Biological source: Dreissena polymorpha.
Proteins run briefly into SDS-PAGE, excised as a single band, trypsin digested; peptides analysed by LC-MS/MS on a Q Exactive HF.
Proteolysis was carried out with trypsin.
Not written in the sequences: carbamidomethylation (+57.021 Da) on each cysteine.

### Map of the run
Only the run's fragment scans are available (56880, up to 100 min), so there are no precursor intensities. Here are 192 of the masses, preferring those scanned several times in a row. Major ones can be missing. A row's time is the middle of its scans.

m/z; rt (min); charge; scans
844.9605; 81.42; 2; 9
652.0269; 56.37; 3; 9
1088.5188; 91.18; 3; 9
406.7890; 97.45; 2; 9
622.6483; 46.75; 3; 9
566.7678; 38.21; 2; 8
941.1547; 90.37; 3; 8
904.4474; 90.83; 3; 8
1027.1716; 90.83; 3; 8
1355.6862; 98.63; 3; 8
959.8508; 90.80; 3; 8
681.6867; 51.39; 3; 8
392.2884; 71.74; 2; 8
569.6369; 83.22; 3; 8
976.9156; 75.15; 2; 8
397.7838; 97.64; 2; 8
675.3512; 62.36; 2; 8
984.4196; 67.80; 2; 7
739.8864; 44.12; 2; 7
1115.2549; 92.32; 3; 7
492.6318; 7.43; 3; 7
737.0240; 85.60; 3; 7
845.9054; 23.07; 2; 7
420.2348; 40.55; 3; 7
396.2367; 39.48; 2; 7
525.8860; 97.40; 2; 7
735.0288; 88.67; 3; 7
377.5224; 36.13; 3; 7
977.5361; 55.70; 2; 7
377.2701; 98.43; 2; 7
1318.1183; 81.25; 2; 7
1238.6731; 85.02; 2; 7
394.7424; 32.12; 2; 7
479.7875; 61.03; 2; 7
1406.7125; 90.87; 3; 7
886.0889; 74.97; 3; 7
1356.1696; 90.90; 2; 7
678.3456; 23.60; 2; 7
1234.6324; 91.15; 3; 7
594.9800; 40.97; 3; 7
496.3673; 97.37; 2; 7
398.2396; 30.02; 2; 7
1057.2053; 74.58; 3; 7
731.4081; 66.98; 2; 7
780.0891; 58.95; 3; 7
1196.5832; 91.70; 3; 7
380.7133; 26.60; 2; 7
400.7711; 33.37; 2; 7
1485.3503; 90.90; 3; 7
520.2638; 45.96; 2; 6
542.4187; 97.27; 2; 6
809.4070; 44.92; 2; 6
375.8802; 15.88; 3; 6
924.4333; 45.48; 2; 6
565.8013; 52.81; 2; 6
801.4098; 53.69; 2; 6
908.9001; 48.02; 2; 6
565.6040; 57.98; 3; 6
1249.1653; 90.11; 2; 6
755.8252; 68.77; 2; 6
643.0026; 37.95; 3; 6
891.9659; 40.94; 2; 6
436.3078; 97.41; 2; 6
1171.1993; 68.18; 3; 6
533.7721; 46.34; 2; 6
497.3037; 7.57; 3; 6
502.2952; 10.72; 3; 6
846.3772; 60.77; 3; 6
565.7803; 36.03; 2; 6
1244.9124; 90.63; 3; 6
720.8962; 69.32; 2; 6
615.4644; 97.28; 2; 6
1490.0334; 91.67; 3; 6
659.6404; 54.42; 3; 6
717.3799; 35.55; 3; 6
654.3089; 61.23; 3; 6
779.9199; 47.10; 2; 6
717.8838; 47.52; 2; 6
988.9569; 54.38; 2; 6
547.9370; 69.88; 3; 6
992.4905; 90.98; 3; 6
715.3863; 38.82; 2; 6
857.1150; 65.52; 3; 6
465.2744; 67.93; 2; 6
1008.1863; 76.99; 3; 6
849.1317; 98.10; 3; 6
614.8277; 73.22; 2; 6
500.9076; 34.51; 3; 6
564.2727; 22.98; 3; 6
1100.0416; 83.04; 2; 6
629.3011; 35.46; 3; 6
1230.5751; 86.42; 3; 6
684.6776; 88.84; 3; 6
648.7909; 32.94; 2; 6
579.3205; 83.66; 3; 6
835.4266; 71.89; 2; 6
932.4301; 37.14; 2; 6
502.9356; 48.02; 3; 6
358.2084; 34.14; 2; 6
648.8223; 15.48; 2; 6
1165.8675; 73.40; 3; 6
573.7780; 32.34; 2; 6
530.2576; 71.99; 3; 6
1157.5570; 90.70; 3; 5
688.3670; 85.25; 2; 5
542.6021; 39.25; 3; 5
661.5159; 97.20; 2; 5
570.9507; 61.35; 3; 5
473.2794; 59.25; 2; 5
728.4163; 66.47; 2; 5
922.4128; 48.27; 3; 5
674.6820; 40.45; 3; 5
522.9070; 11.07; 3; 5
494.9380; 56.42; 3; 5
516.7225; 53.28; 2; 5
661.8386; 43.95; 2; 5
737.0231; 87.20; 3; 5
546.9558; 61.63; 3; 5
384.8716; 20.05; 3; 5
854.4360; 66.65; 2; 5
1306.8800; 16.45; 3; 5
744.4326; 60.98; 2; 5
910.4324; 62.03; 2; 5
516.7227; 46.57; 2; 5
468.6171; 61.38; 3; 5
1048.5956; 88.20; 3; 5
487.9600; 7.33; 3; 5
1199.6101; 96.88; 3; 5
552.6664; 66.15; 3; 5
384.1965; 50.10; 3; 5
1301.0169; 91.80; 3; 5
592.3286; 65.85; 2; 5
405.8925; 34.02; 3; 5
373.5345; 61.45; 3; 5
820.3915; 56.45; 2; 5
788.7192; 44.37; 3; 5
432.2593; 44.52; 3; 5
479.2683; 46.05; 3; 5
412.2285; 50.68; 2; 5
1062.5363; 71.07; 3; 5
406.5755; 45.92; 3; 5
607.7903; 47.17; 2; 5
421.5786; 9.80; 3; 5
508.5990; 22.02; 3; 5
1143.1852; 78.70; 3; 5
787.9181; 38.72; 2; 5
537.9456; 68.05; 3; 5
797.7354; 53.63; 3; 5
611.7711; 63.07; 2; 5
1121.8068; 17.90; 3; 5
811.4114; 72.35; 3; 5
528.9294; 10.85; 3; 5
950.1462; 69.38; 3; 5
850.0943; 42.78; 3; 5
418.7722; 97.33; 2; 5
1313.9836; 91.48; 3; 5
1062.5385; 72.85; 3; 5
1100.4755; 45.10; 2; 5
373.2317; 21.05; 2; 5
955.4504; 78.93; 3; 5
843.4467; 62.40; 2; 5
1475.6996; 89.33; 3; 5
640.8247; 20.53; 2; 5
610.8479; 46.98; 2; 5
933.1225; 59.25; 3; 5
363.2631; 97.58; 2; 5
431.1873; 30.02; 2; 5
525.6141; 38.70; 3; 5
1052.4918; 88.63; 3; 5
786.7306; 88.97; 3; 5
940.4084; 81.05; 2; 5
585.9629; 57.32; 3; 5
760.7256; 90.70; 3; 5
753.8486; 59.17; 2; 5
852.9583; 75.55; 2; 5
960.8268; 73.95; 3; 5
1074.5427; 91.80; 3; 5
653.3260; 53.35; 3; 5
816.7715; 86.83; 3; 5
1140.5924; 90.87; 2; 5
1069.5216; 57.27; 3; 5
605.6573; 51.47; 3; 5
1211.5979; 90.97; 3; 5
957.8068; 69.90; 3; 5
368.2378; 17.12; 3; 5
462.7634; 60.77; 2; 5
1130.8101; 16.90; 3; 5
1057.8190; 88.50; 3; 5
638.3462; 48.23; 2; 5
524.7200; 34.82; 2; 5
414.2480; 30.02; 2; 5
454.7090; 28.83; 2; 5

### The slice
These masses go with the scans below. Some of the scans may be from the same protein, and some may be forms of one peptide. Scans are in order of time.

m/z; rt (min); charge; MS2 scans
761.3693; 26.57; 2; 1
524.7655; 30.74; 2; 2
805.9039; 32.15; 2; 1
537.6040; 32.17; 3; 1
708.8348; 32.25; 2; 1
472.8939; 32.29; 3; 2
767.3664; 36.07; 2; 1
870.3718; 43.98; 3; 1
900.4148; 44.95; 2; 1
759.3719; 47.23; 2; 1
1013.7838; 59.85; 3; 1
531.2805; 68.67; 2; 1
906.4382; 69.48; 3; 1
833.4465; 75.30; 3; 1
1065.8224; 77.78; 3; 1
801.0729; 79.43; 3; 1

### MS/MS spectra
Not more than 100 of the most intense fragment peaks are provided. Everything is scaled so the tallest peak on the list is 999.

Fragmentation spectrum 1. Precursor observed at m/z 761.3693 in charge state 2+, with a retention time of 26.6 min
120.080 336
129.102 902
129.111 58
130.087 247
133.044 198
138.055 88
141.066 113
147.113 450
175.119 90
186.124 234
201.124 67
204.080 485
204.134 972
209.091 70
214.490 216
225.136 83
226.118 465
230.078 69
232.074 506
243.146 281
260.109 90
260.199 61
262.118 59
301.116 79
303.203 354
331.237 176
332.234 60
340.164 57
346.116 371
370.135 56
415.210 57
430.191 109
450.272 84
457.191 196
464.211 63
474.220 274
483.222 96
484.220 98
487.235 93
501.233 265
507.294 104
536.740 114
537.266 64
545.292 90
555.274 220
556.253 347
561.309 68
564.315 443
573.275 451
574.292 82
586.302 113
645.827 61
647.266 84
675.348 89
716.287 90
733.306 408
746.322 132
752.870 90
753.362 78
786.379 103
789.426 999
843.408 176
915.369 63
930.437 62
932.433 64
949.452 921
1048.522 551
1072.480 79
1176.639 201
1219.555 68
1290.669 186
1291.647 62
Ion assignments: [(120.080, "immonium F"), (129.102, "y1-H2O"), (130.087, "y1-NH3"), (133.044, "a1"), (147.113, "y1"), (186.124, "y2-H2O"), (204.080, "a2"), (204.134, "y2"), (226.118, "int(PQ)"), (232.074, "b2"), (243.146, "int(NK)"), (260.109, "int(VC)"), (262.118, "int(GGF)"), (303.203, "y3"), (340.164, "int(PQGG)"), (346.116, "b3"), (450.272, "y4"), (457.191, "b4-NH3"), (474.220, "b4"), (507.294, "y5"), (536.740, "b10++"), (555.274, "b5-H2O"), (556.253, "b5-NH3"), (564.315, "y6"), (573.275, "b5"), (586.302, "int(PQGGFV)"), (645.827, "y12++"), (675.348, "y7-NH3"), (716.287, "b6-NH3"), (733.306, "b6"), (752.870, "precursor-NH3++"), (789.426, "y8"), (932.433, "y9-NH3"), (949.452, "y9"), (1048.522, "y10"), (1072.480, "b10"), (1176.639, "y11"), (1219.555, "b11"), (1290.669, "y12")]
Best candidate: CANKVCPQGGFVGK [confident, 99%]
From: Metalloendopeptidase (DPMN_149958, A0A9D4FCS7)

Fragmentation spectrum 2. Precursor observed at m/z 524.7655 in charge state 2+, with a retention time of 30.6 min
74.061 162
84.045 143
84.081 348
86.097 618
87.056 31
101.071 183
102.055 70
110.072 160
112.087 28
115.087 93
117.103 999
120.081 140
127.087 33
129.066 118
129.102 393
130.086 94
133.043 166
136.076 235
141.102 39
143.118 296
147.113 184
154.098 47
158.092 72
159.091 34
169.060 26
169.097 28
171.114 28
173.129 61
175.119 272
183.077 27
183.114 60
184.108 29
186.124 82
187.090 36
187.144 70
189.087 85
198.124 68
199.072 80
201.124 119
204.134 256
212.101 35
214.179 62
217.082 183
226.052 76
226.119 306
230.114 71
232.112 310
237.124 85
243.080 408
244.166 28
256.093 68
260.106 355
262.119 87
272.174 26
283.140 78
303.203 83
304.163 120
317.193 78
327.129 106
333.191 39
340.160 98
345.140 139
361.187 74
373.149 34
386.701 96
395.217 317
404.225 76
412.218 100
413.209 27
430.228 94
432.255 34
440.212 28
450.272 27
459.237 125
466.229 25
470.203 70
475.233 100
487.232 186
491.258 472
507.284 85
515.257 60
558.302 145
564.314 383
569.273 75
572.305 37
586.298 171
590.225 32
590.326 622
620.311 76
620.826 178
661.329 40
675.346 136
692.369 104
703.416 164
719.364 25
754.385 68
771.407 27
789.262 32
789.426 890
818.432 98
Relative to scan 1, this peptide measures about 473.21 Da lighter. Recurring here: that scan's y1, y2, y3, y4, y6 and y8. Moved by the same mass: that scan's b6 to 260.106 (b2 here).
Ion assignments: [(84.045, "immonium Q-NH3"), (84.081, "immonium K-NH3"), (101.071, "immonium Q"), (120.081, "immonium F"), (129.102, "y1-H2O"), (130.086, "y1-NH3"), (133.043, "immonium C(cam)"), (147.113, "y1"), (186.124, "y2-H2O"), (204.134, "y2"), (232.112, "a2"), (260.106, "b2"), (262.119, "int(GGF)"), (283.140, "int(PQG)"), (303.203, "y3"), (340.160, "int(PQGG)"), (361.187, "int(GGFV)"), (386.701, "y8-NH3++"), (395.217, "y8++"), (450.272, "y4"), (475.233, "y9++"), (487.232, "int(PQGGF)"), (564.314, "y6"), (586.298, "int(PQGGFV)"), (675.346, "y7-NH3"), (692.369, "y7"), (789.426, "y8")]
Best candidate: VCPQGGFVGK [confident, 99%]
From: Metalloendopeptidase (DPMN_149958, A0A9D4FCS7)

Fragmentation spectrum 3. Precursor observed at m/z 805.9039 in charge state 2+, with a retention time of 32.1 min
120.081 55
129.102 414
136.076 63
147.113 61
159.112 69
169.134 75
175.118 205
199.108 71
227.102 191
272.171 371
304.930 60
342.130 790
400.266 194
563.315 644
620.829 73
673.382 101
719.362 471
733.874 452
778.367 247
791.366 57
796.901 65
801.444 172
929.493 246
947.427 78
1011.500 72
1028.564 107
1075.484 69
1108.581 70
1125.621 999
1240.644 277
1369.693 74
Ion assignments: [(175.118, "y1"), (199.108, "int(PE-CO)"), (227.102, "int(PE)"), (272.171, "y2"), (342.130, "int(PED)"), (400.266, "y3"), (563.315, "y9++"), (620.829, "y10++"), (673.382, "y5"), (733.874, "y12++"), (796.901, "precursor-H2O++"), (801.444, "y6"), (929.493, "y7"), (1028.564, "y8"), (1108.581, "y9-NH3"), (1125.621, "y9"), (1240.644, "y10"), (1369.693, "y11")]
Best candidate: GSPEDPVQQCIKPR [confident, 99%]
From: Metalloendopeptidase (DPMN_149958, A0A9D4FCS7)

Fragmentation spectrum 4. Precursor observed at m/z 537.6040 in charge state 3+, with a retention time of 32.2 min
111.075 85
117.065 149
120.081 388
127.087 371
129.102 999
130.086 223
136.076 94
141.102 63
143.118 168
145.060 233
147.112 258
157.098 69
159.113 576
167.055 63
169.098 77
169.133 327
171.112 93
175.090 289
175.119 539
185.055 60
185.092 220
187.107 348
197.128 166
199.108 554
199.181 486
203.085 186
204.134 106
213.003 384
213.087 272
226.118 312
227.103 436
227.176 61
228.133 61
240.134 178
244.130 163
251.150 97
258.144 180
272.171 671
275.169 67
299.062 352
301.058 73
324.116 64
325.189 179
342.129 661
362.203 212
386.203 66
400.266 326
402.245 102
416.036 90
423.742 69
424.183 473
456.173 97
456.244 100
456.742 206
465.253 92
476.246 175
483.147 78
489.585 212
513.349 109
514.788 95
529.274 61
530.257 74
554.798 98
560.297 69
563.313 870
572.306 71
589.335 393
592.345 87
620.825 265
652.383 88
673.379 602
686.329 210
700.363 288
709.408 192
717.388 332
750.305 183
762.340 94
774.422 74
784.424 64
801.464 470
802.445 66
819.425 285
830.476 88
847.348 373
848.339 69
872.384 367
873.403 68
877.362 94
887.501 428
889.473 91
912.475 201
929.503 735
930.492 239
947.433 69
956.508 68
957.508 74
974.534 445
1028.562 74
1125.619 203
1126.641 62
The same neutral mass as scan 3, in a different charge state and at about the same time. The peaks in common include scan 3's y2, y3, y5, y7, y8, y9, y9++ and y10++.
Ion assignments: [(117.065, "a2"), (145.060, "b2"), (175.119, "y1"), (272.171, "y2"), (324.116, "int(PED-H2O)"), (325.189, "int(PVQ)"), (342.129, "int(PED)"), (400.266, "y3"), (456.742, "y7-NH3++"), (465.253, "y7++"), (489.585, "y12+++"), (513.349, "y4"), (514.788, "y8++"), (554.798, "y9-NH3++"), (563.313, "y9++"), (620.825, "y10++"), (673.379, "y5"), (784.424, "y6-NH3"), (912.475, "y7-NH3"), (929.503, "y7"), (1028.562, "y8"), (1125.619, "y9")]
Best candidate: GSPEDPVQQCIKPR [confident, 99%]
From: Metalloendopeptidase (DPMN_149958, A0A9D4FCS7)

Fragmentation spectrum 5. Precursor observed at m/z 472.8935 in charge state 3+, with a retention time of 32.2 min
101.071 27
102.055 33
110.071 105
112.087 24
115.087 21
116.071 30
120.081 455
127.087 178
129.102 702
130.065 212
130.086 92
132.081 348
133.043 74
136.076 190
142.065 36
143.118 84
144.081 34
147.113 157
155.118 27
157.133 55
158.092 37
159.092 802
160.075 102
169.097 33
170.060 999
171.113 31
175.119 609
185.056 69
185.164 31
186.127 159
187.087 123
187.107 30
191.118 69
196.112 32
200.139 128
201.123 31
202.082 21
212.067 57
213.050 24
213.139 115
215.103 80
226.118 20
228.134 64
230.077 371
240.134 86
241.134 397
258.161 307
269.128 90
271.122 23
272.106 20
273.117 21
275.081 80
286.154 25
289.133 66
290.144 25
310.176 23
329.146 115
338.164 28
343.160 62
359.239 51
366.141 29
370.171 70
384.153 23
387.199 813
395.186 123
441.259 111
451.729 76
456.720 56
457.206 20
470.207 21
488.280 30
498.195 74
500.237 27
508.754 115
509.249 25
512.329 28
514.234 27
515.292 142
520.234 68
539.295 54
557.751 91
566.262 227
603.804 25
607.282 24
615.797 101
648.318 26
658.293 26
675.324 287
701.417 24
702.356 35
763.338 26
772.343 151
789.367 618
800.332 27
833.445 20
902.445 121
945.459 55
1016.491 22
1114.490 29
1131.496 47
Ion assignments: [(112.087, "immonium R-NH3"), (133.043, "immonium C(cam)"), (158.092, "y1-NH3"), (159.092, "immonium W"), (175.119, "y1"), (187.107, "int(VD-CO)"), (200.139, "int(NI-CO)"), (202.082, "int(DN-CO)"), (215.103, "int(VD)"), (228.134, "int(NI)"), (230.077, "int(DN)"), (258.161, "a2"), (273.117, "y2-NH3"), (275.081, "int(NC)"), (286.154, "b2"), (289.133, "int(CK)"), (290.144, "y2"), (329.146, "int(VDN)"), (338.164, "y5++"), (343.160, "int(DNI)"), (370.171, "y3-NH3"), (387.199, "y3"), (395.186, "y6++"), (451.729, "y7++"), (457.206, "int(DNIN)"), (498.195, "b4-NH3"), (500.237, "y8-NH3++"), (508.754, "y8++"), (515.292, "y4"), (557.751, "y9-NH3++"), (566.262, "y9++"), (607.282, "y10-NH3++"), (615.797, "y10++"), (658.293, "y5-NH3"), (675.324, "y5"), (772.343, "y6-NH3"), (789.367, "y6"), (902.445, "y7"), (1016.491, "y8"), (1114.490, "y9-NH3")]
Best candidate: WVDNINCKPDR [confident, 99%]
From: Metalloendopeptidase (DPMN_149958, A0A9D4FCS7)

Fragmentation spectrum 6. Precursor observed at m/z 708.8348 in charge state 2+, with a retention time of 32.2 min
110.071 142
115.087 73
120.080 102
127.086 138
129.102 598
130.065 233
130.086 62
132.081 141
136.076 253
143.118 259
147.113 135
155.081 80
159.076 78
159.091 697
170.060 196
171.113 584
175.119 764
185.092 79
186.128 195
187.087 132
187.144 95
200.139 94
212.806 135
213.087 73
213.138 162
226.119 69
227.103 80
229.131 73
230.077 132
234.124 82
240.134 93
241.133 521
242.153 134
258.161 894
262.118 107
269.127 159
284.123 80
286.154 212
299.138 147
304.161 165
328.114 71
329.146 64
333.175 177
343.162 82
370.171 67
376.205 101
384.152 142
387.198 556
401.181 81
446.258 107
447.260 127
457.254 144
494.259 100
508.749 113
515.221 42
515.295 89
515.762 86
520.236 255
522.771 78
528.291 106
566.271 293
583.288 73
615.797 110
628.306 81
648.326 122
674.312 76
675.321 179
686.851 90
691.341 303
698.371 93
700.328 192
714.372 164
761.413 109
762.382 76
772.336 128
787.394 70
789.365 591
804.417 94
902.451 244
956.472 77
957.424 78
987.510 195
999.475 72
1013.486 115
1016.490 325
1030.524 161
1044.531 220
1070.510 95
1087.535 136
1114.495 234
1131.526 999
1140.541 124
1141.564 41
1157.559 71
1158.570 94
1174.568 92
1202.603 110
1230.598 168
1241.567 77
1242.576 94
The same neutral mass as scan 5, in a different charge state and at about the same time. The peaks in common include that scan's y4, y5, y6, y7, y8, y8++, y9++ and y10++.
Ion assignments: [(159.091, "immonium W"), (175.119, "y1"), (185.092, "int(PD-CO)"), (213.087, "int(PD)"), (230.077, "int(DN)"), (258.161, "a2"), (286.154, "b2"), (329.146, "int(VDN)"), (343.162, "int(DNI)"), (370.171, "y3-NH3"), (387.198, "y3"), (401.181, "b3"), (508.749, "y8++"), (515.221, "b4"), (515.295, "y4"), (566.271, "y9++"), (615.797, "y10++"), (628.306, "b5"), (675.321, "y5"), (700.328, "precursor-NH3++"), (772.336, "y6-NH3"), (789.365, "y6"), (902.451, "y7"), (999.475, "y8-NH3"), (1016.490, "y8"), (1114.495, "y9-NH3"), (1131.526, "y9"), (1230.598, "y10")]
Best candidate: WVDNINCKPDR [fairly confident, 90%]
From: Metalloendopeptidase (DPMN_149958, A0A9D4FCS7)

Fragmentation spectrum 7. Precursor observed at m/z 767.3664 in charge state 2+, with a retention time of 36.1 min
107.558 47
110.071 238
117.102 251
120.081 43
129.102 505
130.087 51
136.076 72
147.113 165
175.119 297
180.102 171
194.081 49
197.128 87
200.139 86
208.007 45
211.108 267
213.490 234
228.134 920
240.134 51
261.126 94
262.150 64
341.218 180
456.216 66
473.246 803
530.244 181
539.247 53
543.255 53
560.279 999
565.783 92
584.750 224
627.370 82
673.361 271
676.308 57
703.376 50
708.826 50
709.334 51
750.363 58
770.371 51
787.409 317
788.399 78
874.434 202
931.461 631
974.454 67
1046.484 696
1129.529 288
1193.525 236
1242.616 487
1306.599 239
Ion assignments: [(175.119, "y1"), (200.139, "a2"), (211.108, "b2-NH3"), (228.134, "b2"), (261.126, "int(LM(+15.99))"), (262.150, "y2"), (341.218, "b3"), (456.216, "y4-NH3"), (473.246, "y4"), (543.255, "y5-NH3"), (560.279, "y5"), (673.361, "y6"), (708.826, "y13-H2O++"), (709.334, "y13-H2O++ isotope"), (770.371, "y7-NH3"), (787.409, "y7"), (874.434, "y8"), (931.461, "y9"), (974.454, "b9"), (1046.484, "y10"), (1129.529, "y11-CH4SO"), (1193.525, "y11"), (1306.599, "y12")]
Best candidate: VQLM(+15.99)DGSNISPNSR [fairly confident, 90%]
From: Metalloendopeptidase (DPMN_149958, A0A9D4FCS7)

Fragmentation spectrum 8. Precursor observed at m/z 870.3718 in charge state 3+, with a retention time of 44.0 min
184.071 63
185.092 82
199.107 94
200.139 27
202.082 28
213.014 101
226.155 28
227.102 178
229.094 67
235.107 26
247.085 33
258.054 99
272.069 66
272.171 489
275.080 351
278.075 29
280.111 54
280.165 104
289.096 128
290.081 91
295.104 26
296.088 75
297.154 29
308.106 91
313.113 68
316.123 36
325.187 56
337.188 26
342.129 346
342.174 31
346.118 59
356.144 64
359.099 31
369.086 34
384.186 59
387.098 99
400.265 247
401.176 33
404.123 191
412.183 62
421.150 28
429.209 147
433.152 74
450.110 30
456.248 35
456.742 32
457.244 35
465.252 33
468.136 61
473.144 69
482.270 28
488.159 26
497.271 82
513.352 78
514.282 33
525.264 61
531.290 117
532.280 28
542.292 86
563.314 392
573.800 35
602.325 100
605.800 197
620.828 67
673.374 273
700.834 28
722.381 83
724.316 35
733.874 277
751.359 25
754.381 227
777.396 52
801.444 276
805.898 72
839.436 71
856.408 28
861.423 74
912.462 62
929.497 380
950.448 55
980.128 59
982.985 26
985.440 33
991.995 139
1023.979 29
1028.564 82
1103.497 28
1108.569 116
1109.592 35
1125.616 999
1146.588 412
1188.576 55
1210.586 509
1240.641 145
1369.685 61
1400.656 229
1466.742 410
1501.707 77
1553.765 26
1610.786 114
Relative to scan 3, this peptide measures about 998.30 Da heavier. The peaks in common include that scan's y7, y8, y9, y9++, y10, y10++, y11 and y12++.
Ion assignments: [(185.092, "int(SP)"), (199.107, "int(PE-CO)"), (226.155, "int(KP)"), (227.102, "int(PE)"), (247.085, "a2"), (258.054, "b2-NH3"), (272.069, "int(CE-H2O)"), (272.171, "y2"), (275.080, "b2"), (280.111, "int(CF-CO)"), (289.096, "int(CQ)"), (290.081, "int(CE)"), (308.106, "int(CF)"), (325.187, "int(PVQ)"), (337.188, "y5++"), (342.129, "int(PED)"), (346.118, "int(CQG)"), (387.098, "b3-NH3"), (400.265, "y3"), (404.123, "b3"), (433.152, "int(CQGS)"), (450.110, "int(CEC)"), (456.742, "y7-NH3++"), (457.244, "y7-NH3++ isotope"), (465.252, "y7++"), (468.136, "int(CFC)"), (513.352, "y4"), (563.314, "y9++"), (620.828, "y10++"), (673.374, "y5"), (733.874, "y12++"), (777.396, "y13++"), (801.444, "y6"), (805.898, "y14++"), (861.423, "y15-NH3++"), (912.462, "y7-NH3"), (929.497, "y7"), (1028.564, "y8"), (1103.497, "y18++"), (1125.616, "y9"), (1240.641, "y10"), (1369.685, "y11"), (1466.742, "y12"), (1553.765, "y13"), (1610.786, "y14")]
Best candidate: NCECFCQGSPEDPVQQCIKPR [confident, 99%]
From: Metalloendopeptidase (DPMN_149958, A0A9D4FCS7)

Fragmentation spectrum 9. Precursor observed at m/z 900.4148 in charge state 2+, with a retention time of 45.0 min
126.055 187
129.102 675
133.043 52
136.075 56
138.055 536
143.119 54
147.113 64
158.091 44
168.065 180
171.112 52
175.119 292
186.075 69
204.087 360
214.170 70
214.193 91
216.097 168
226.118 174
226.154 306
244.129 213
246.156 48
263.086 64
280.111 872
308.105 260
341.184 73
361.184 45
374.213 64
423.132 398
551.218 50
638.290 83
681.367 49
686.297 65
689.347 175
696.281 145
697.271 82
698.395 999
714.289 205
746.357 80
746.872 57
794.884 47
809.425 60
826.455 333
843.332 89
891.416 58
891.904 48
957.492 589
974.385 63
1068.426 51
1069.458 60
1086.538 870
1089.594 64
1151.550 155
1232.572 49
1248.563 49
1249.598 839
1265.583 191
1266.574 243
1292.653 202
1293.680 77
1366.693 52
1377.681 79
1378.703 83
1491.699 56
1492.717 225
Ion assignments: [(133.043, "a1"), (136.075, "immonium Y"), (158.091, "y1-NH3"), (175.119, "y1"), (226.118, "int(QP)"), (244.129, "int(DK)"), (246.156, "y2"), (280.111, "a2"), (308.105, "b2"), (374.213, "y3"), (423.132, "b3"), (551.218, "b4"), (681.367, "y6-NH3"), (686.297, "a5"), (689.347, "y11++"), (696.281, "b5-H2O"), (697.271, "b5-NH3"), (698.395, "y6"), (714.289, "b5"), (746.872, "y12++"), (809.425, "y7-NH3"), (826.455, "y7"), (843.332, "b6"), (891.416, "precursor-H2O++"), (891.904, "precursor-NH3++"), (957.492, "y8"), (974.385, "b7"), (1086.538, "y9"), (1232.572, "y10-NH3"), (1249.598, "y10"), (1377.681, "y11"), (1492.717, "y12")]
Best candidate: CFDKYEMQPNLQAR [confident, 99%]
From: Metalloendopeptidase (DPMN_149958, A0A9D4FCS7)

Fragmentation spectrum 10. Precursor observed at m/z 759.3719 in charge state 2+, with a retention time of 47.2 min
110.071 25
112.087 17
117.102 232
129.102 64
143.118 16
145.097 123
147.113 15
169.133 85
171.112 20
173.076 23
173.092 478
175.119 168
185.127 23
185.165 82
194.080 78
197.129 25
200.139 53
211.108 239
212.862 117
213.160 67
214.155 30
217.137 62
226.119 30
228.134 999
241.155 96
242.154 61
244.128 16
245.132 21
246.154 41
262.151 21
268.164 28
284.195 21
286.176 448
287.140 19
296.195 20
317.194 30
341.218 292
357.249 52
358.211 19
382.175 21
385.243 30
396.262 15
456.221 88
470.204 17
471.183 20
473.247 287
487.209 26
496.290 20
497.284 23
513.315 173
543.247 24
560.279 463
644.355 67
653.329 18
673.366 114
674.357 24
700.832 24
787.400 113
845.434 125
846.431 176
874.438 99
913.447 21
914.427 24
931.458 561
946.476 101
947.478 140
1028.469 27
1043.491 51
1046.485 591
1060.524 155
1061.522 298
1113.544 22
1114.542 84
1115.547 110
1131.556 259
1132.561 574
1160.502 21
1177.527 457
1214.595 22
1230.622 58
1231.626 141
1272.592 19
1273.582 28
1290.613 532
Relative to scan 7, this peptide measures about 15.99 Da lighter. Recurring here: that scan's y2, y4, y5, y6, y7, y8, y9 and y10. Shifted by that mass: that scan's y11 to 1177.527, y12 to 1290.613.
Ion assignments: [(112.087, "immonium R-NH3"), (175.119, "y1"), (200.139, "a2"), (211.108, "b2-NH3"), (217.137, "int(LM-CO)"), (228.134, "b2"), (245.132, "int(LM)"), (262.151, "y2"), (341.218, "b3"), (456.221, "y4-NH3"), (473.247, "y4"), (543.247, "y5-NH3"), (560.279, "y5"), (673.366, "y6"), (700.832, "y13-H2O++"), (787.400, "y7"), (874.438, "y8"), (913.447, "y9-H2O"), (914.427, "y9-NH3"), (931.458, "y9"), (1028.469, "b10-NH3"), (1046.485, "y10"), (1160.502, "y11-NH3"), (1177.527, "y11"), (1272.592, "y12-H2O"), (1273.582, "y12-NH3"), (1290.613, "y12")]
Best candidate: VQLMDGSNISPNSR [confident, 99%]
From: Metalloendopeptidase (DPMN_149958, A0A9D4FCS7)

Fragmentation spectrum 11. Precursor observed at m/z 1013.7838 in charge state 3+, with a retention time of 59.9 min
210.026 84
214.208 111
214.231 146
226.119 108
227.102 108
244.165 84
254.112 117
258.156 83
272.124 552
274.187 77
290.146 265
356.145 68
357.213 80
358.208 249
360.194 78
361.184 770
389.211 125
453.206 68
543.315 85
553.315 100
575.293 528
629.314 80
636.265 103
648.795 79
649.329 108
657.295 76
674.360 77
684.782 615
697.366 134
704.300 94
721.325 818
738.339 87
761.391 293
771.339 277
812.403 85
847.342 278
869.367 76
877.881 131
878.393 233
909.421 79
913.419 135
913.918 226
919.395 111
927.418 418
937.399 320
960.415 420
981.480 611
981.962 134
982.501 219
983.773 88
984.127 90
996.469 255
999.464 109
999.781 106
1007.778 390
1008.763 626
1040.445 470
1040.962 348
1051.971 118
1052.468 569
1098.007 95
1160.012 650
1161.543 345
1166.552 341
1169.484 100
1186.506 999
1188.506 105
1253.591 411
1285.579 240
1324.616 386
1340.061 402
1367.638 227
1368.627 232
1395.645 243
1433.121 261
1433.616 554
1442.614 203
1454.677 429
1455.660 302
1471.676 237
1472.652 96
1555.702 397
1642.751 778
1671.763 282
Ion assignments: [(227.102, "int(PE)"), (258.156, "b2"), (290.146, "y2"), (361.184, "y3"), (684.782, "b11++"), (704.300, "b6-NH3"), (721.325, "b6"), (847.342, "y7"), (869.367, "b14-NH3++"), (877.881, "b14++"), (919.395, "b8-H2O"), (927.418, "b15++"), (937.399, "b8"), (960.415, "y8"), (1007.778, "precursor-H2O+++"), (1040.445, "b17++"), (1051.971, "y17++"), (1160.012, "y19++"), (1169.484, "y10-NH3"), (1186.506, "y10"), (1285.579, "y11"), (1340.061, "b22++"), (1433.121, "b24++"), (1433.616, "y24-NH3++"), (1471.676, "y12"), (1671.763, "y14")]
Best candidate: RTQGYDSECRDSIWVPELPNCDADR [confident, 99%]
From: Metalloendopeptidase (DPMN_149958, A0A9D4FCS7)
Another precursor seems to contribute: EAAISTSNSGQGYSVWVDR, 2+, precursor 1013.98. Ions: b3 272.124, y3 389.211, y4 575.293, y5 674.360, y6 761.391, y8 981.480, y10 1166.552, y11 1253.591, y12 1367.638, y14 1555.702, y15 1642.751

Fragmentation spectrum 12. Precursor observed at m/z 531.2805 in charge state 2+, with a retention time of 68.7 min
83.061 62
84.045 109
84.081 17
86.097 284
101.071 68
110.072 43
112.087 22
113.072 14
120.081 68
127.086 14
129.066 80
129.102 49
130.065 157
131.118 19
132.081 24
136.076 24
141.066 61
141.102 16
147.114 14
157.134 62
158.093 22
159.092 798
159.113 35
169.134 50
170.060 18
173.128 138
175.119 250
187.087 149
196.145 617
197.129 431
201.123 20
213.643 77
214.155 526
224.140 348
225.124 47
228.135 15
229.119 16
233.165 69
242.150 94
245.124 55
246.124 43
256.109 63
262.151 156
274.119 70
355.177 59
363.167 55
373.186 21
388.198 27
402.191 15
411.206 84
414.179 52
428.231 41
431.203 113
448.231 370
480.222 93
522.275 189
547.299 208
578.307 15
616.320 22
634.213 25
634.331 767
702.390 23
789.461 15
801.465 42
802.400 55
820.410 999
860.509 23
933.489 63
Ion assignments: [(84.045, "immonium Q-NH3"), (86.097, "immonium L/I"), (101.071, "a1"), (112.087, "immonium R-NH3"), (158.093, "y1-NH3"), (159.092, "immonium W"), (175.119, "y1"), (214.155, "a2"), (224.140, "b2-H2O"), (225.124, "b2-NH3"), (242.150, "b2"), (245.124, "y2-NH3"), (246.124, "int(WS-CO)"), (256.109, "int(WS-H2O)"), (262.151, "y2"), (274.119, "int(WS)"), (355.177, "int(WSV-H2O)"), (373.186, "int(WSV)"), (402.191, "y6-NH3++"), (411.206, "b3-NH3"), (428.231, "b3"), (431.203, "y3-NH3"), (448.231, "y3"), (522.275, "precursor-H2O++"), (547.299, "y4"), (616.320, "y5-H2O"), (634.331, "y5"), (802.400, "y6-H2O"), (820.410, "y6"), (933.489, "y7")]
Best candidate: QLWSVWSR [confident, 99%]
From: Metalloendopeptidase (DPMN_149958, A0A9D4FCS7)

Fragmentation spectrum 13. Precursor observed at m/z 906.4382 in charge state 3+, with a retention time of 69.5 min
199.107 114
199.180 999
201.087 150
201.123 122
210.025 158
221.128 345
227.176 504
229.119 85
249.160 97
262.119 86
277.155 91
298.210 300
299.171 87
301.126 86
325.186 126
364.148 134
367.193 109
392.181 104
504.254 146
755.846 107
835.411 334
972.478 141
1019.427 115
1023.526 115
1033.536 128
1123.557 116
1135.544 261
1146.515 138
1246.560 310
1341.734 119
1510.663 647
Ion assignments: [(199.180, "a2"), (201.087, "int(AE)"), (201.123, "int(SI)"), (227.176, "b2"), (229.119, "int(LD)"), (249.160, "int(YL-CO)"), (262.119, "int(FN)"), (277.155, "int(YL)"), (298.210, "b3"), (301.126, "int(YH)"), (364.148, "int(AEY)"), (367.193, "y3"), (392.181, "int(YLD)"), (504.254, "y4"), (755.846, "y12++"), (835.411, "y7"), (972.478, "y8"), (1135.544, "y9"), (1510.663, "y12")]
Best candidate: LIAEYLDFNKPYDYHSIMHYGK [fairly confident, 90%]
From: Metalloendopeptidase (DPMN_149958, A0A9D4FCS7)

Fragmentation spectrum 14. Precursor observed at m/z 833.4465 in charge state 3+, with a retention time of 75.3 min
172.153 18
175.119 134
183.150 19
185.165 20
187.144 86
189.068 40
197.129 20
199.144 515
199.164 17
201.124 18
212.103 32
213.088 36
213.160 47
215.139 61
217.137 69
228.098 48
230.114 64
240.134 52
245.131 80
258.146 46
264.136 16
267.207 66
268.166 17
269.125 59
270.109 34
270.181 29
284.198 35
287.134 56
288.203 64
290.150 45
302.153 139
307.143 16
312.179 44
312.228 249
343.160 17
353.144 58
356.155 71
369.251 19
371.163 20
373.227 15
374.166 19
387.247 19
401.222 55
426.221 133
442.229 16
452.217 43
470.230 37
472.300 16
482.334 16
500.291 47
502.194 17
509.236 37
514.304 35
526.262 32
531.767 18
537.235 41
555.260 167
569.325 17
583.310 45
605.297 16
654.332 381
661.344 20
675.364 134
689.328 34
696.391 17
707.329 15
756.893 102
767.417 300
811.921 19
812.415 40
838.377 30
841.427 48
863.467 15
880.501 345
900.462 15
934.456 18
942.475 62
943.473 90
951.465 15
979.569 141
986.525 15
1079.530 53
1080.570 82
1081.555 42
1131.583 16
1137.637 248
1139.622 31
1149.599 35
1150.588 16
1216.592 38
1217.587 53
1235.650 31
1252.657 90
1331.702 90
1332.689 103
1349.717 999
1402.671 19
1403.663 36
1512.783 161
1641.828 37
Ion assignments: [(175.119, "y1"), (185.165, "int(VL-CO)"), (189.068, "int(MG)"), (199.144, "b2"), (201.124, "int(LS)"), (212.103, "int(TQ-H2O)"), (213.088, "int(PD)"), (213.160, "int(VL)"), (217.137, "int(LM-CO)"), (230.114, "int(TQ)"), (240.134, "int(GLS-H2O)"), (245.131, "int(LM)"), (258.146, "int(GLS)"), (269.125, "int(GTQ-H2O)"), (270.109, "int(PDG)"), (287.134, "int(GTQ)"), (302.153, "int(LMG)"), (312.179, "y2"), (312.228, "b3"), (343.160, "int(VEN)"), (374.166, "int(SGTQ)"), (401.222, "int(VLMG)"), (426.221, "y3"), (500.291, "b5"), (555.260, "y4"), (569.325, "y10++"), (583.310, "int(PDGTVL)"), (654.332, "y5"), (675.364, "y12++"), (756.893, "y13++"), (767.417, "y6"), (811.921, "y14-H2O++"), (812.415, "y14-NH3++"), (863.467, "y7-NH3"), (880.501, "y7"), (943.473, "y17++"), (979.569, "y8"), (986.525, "b10"), (1131.583, "b11-H2O"), (1137.637, "y10"), (1149.599, "b11"), (1150.588, "y21++"), (1252.657, "y11"), (1331.702, "y12-H2O"), (1332.689, "y12-NH3"), (1349.717, "y12"), (1512.783, "y13")]
Best candidate: VVLMGLSGTQYPDGTVLIVENHR [fairly confident, 90%]
From: Metalloendopeptidase (DPMN_149958, A0A9D4FCS7)

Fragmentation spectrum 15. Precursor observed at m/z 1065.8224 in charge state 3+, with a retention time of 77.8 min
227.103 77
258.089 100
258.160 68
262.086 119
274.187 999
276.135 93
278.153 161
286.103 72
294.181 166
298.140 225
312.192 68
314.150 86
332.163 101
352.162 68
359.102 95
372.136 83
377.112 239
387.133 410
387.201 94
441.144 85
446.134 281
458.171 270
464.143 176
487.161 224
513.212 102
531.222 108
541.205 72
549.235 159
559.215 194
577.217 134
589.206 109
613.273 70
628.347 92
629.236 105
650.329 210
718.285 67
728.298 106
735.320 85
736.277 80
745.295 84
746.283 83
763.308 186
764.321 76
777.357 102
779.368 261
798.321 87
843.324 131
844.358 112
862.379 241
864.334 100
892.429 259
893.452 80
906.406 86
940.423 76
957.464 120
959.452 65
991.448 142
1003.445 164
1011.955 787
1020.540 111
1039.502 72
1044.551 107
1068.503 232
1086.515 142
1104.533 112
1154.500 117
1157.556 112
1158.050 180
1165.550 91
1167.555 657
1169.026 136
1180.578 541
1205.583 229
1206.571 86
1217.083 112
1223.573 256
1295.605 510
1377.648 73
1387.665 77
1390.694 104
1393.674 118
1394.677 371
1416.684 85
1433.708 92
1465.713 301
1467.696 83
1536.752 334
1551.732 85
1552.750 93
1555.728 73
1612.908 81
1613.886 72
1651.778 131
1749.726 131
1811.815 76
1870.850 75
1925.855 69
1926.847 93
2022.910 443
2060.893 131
Ion assignments: [(262.086, "b2"), (274.187, "y2"), (294.181, "int(PTL-H2O)"), (312.192, "int(PTL)"), (359.102, "b3-H2O"), (372.136, "int(PNC)"), (377.112, "b3"), (387.201, "int(SLW)"), (446.134, "b4-H2O"), (464.143, "b4"), (487.161, "int(PNCD)"), (559.215, "b5-H2O"), (629.236, "int(PNCDAA)"), (650.329, "y5"), (745.295, "b6-H2O"), (763.308, "b6"), (779.368, "y6"), (844.358, "b7-H2O"), (862.379, "b7"), (906.406, "y15++"), (1003.445, "y17-NH3++"), (1011.955, "y17++"), (1020.540, "y8"), (1068.503, "y18++"), (1167.555, "y20++"), (1180.578, "y9"), (1217.083, "y21++"), (1295.605, "y10"), (1377.648, "y11-NH3"), (1394.677, "y11"), (1465.713, "y12"), (1467.696, "y25++"), (1536.752, "y13"), (1651.778, "y14"), (1811.815, "y15"), (1925.855, "y16"), (1926.847, "y16 isotope"), (2022.910, "y17")]
Best candidate: CTDSLWVPTLPNCDAAVDCKIENFDVR [confident, 99%]
From: Metalloendopeptidase (DPMN_149958, A0A9D4FCS7)

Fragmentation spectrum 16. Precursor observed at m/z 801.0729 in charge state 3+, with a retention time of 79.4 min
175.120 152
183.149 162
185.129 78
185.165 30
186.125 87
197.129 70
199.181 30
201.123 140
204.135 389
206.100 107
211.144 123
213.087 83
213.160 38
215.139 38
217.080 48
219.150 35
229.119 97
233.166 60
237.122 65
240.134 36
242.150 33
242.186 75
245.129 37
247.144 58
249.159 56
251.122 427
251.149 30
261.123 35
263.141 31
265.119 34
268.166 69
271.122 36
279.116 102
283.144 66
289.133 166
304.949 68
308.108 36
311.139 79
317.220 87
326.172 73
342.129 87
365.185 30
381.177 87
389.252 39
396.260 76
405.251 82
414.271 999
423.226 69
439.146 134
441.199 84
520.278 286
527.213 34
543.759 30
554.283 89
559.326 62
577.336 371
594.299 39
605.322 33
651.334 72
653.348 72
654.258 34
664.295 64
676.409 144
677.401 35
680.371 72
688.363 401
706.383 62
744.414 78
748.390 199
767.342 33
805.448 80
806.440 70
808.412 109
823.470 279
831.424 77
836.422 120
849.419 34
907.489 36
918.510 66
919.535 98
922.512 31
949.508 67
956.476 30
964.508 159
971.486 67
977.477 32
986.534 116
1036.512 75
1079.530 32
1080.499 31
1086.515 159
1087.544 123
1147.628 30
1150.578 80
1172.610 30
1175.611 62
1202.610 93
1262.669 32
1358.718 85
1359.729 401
Ion assignments: [(186.125, "y2-H2O"), (204.135, "y2"), (251.122, "a2"), (268.166, "int(PIG)"), (279.116, "b2"), (317.220, "y3"), (326.172, "int(PID)"), (381.177, "b6++"), (396.260, "y4-H2O"), (405.251, "int(PPPI)"), (414.271, "y4"), (423.226, "int(PPID)"), (439.146, "b3"), (520.278, "int(PPPID)"), (527.213, "int(DTYF)"), (543.759, "b9++"), (554.283, "int(PIDLD)"), (577.336, "y5"), (651.334, "int(PPIDLD)"), (664.295, "b5"), (676.409, "y6"), (806.440, "y7-NH3"), (823.470, "y7"), (971.486, "b8"), (986.534, "y8"), (1086.515, "b9"), (1202.610, "y10")]
Best candidate: MFCKPPPIDLDTYFVYPIGK [confident, 99%]
From: Metalloendopeptidase (DPMN_149958, A0A9D4FCS7)

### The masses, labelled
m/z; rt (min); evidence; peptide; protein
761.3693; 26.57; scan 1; CANKVCPQGGFVGK; Metalloendopeptidase (A0A9D4FCS7)
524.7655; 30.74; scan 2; VCPQGGFVGK; Metalloendopeptidase (A0A9D4FCS7)
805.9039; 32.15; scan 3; GSPEDPVQQCIKPR; Metalloendopeptidase (A0A9D4FCS7)
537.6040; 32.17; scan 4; GSPEDPVQQCIKPR; Metalloendopeptidase (A0A9D4FCS7)
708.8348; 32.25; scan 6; WVDNINCKPDR; Metalloendopeptidase (A0A9D4FCS7)
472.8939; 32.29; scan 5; WVDNINCKPDR; Metalloendopeptidase (A0A9D4FCS7)
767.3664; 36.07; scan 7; VQLM(+15.99)DGSNISPNSR; Metalloendopeptidase (A0A9D4FCS7)
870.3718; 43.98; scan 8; NCECFCQGSPEDPVQQCIKPR; Metalloendopeptidase (A0A9D4FCS7)
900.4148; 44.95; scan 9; CFDKYEMQPNLQAR; Metalloendopeptidase (A0A9D4FCS7)
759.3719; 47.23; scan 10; VQLMDGSNISPNSR; Metalloendopeptidase (A0A9D4FCS7)
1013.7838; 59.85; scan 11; RTQGYDSECRDSIWVPELPNCDADR; Metalloendopeptidase (A0A9D4FCS7)
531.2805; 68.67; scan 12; QLWSVWSR; Metalloendopeptidase (A0A9D4FCS7)
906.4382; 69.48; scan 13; LIAEYLDFNKPYDYHSIMHYGK; Metalloendopeptidase (A0A9D4FCS7)
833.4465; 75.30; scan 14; VVLMGLSGTQYPDGTVLIVENHR; Metalloendopeptidase (A0A9D4FCS7)
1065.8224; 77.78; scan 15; CTDSLWVPTLPNCDAAVDCKIENFDVR; Metalloendopeptidase (A0A9D4FCS7)
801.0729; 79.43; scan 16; MFCKPPPIDLDTYFVYPIGK; Metalloendopeptidase (A0A9D4FCS7)

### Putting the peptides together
- Scans 1, 2, 3, 4, 5, 6, 7, 8, 9, 10, 11, 12, 13, 14, 15 and 16: 13 peptides of Metalloendopeptidase (DPMN_149958, A0A9D4FCS7). These scans cover residues 984-1005, 1052-1106, 1108-1130, 1146-1156, 1197-1221, 1270-1296, 1382-1395, 1427-1440 and 1622-1629 of its 1632 residues.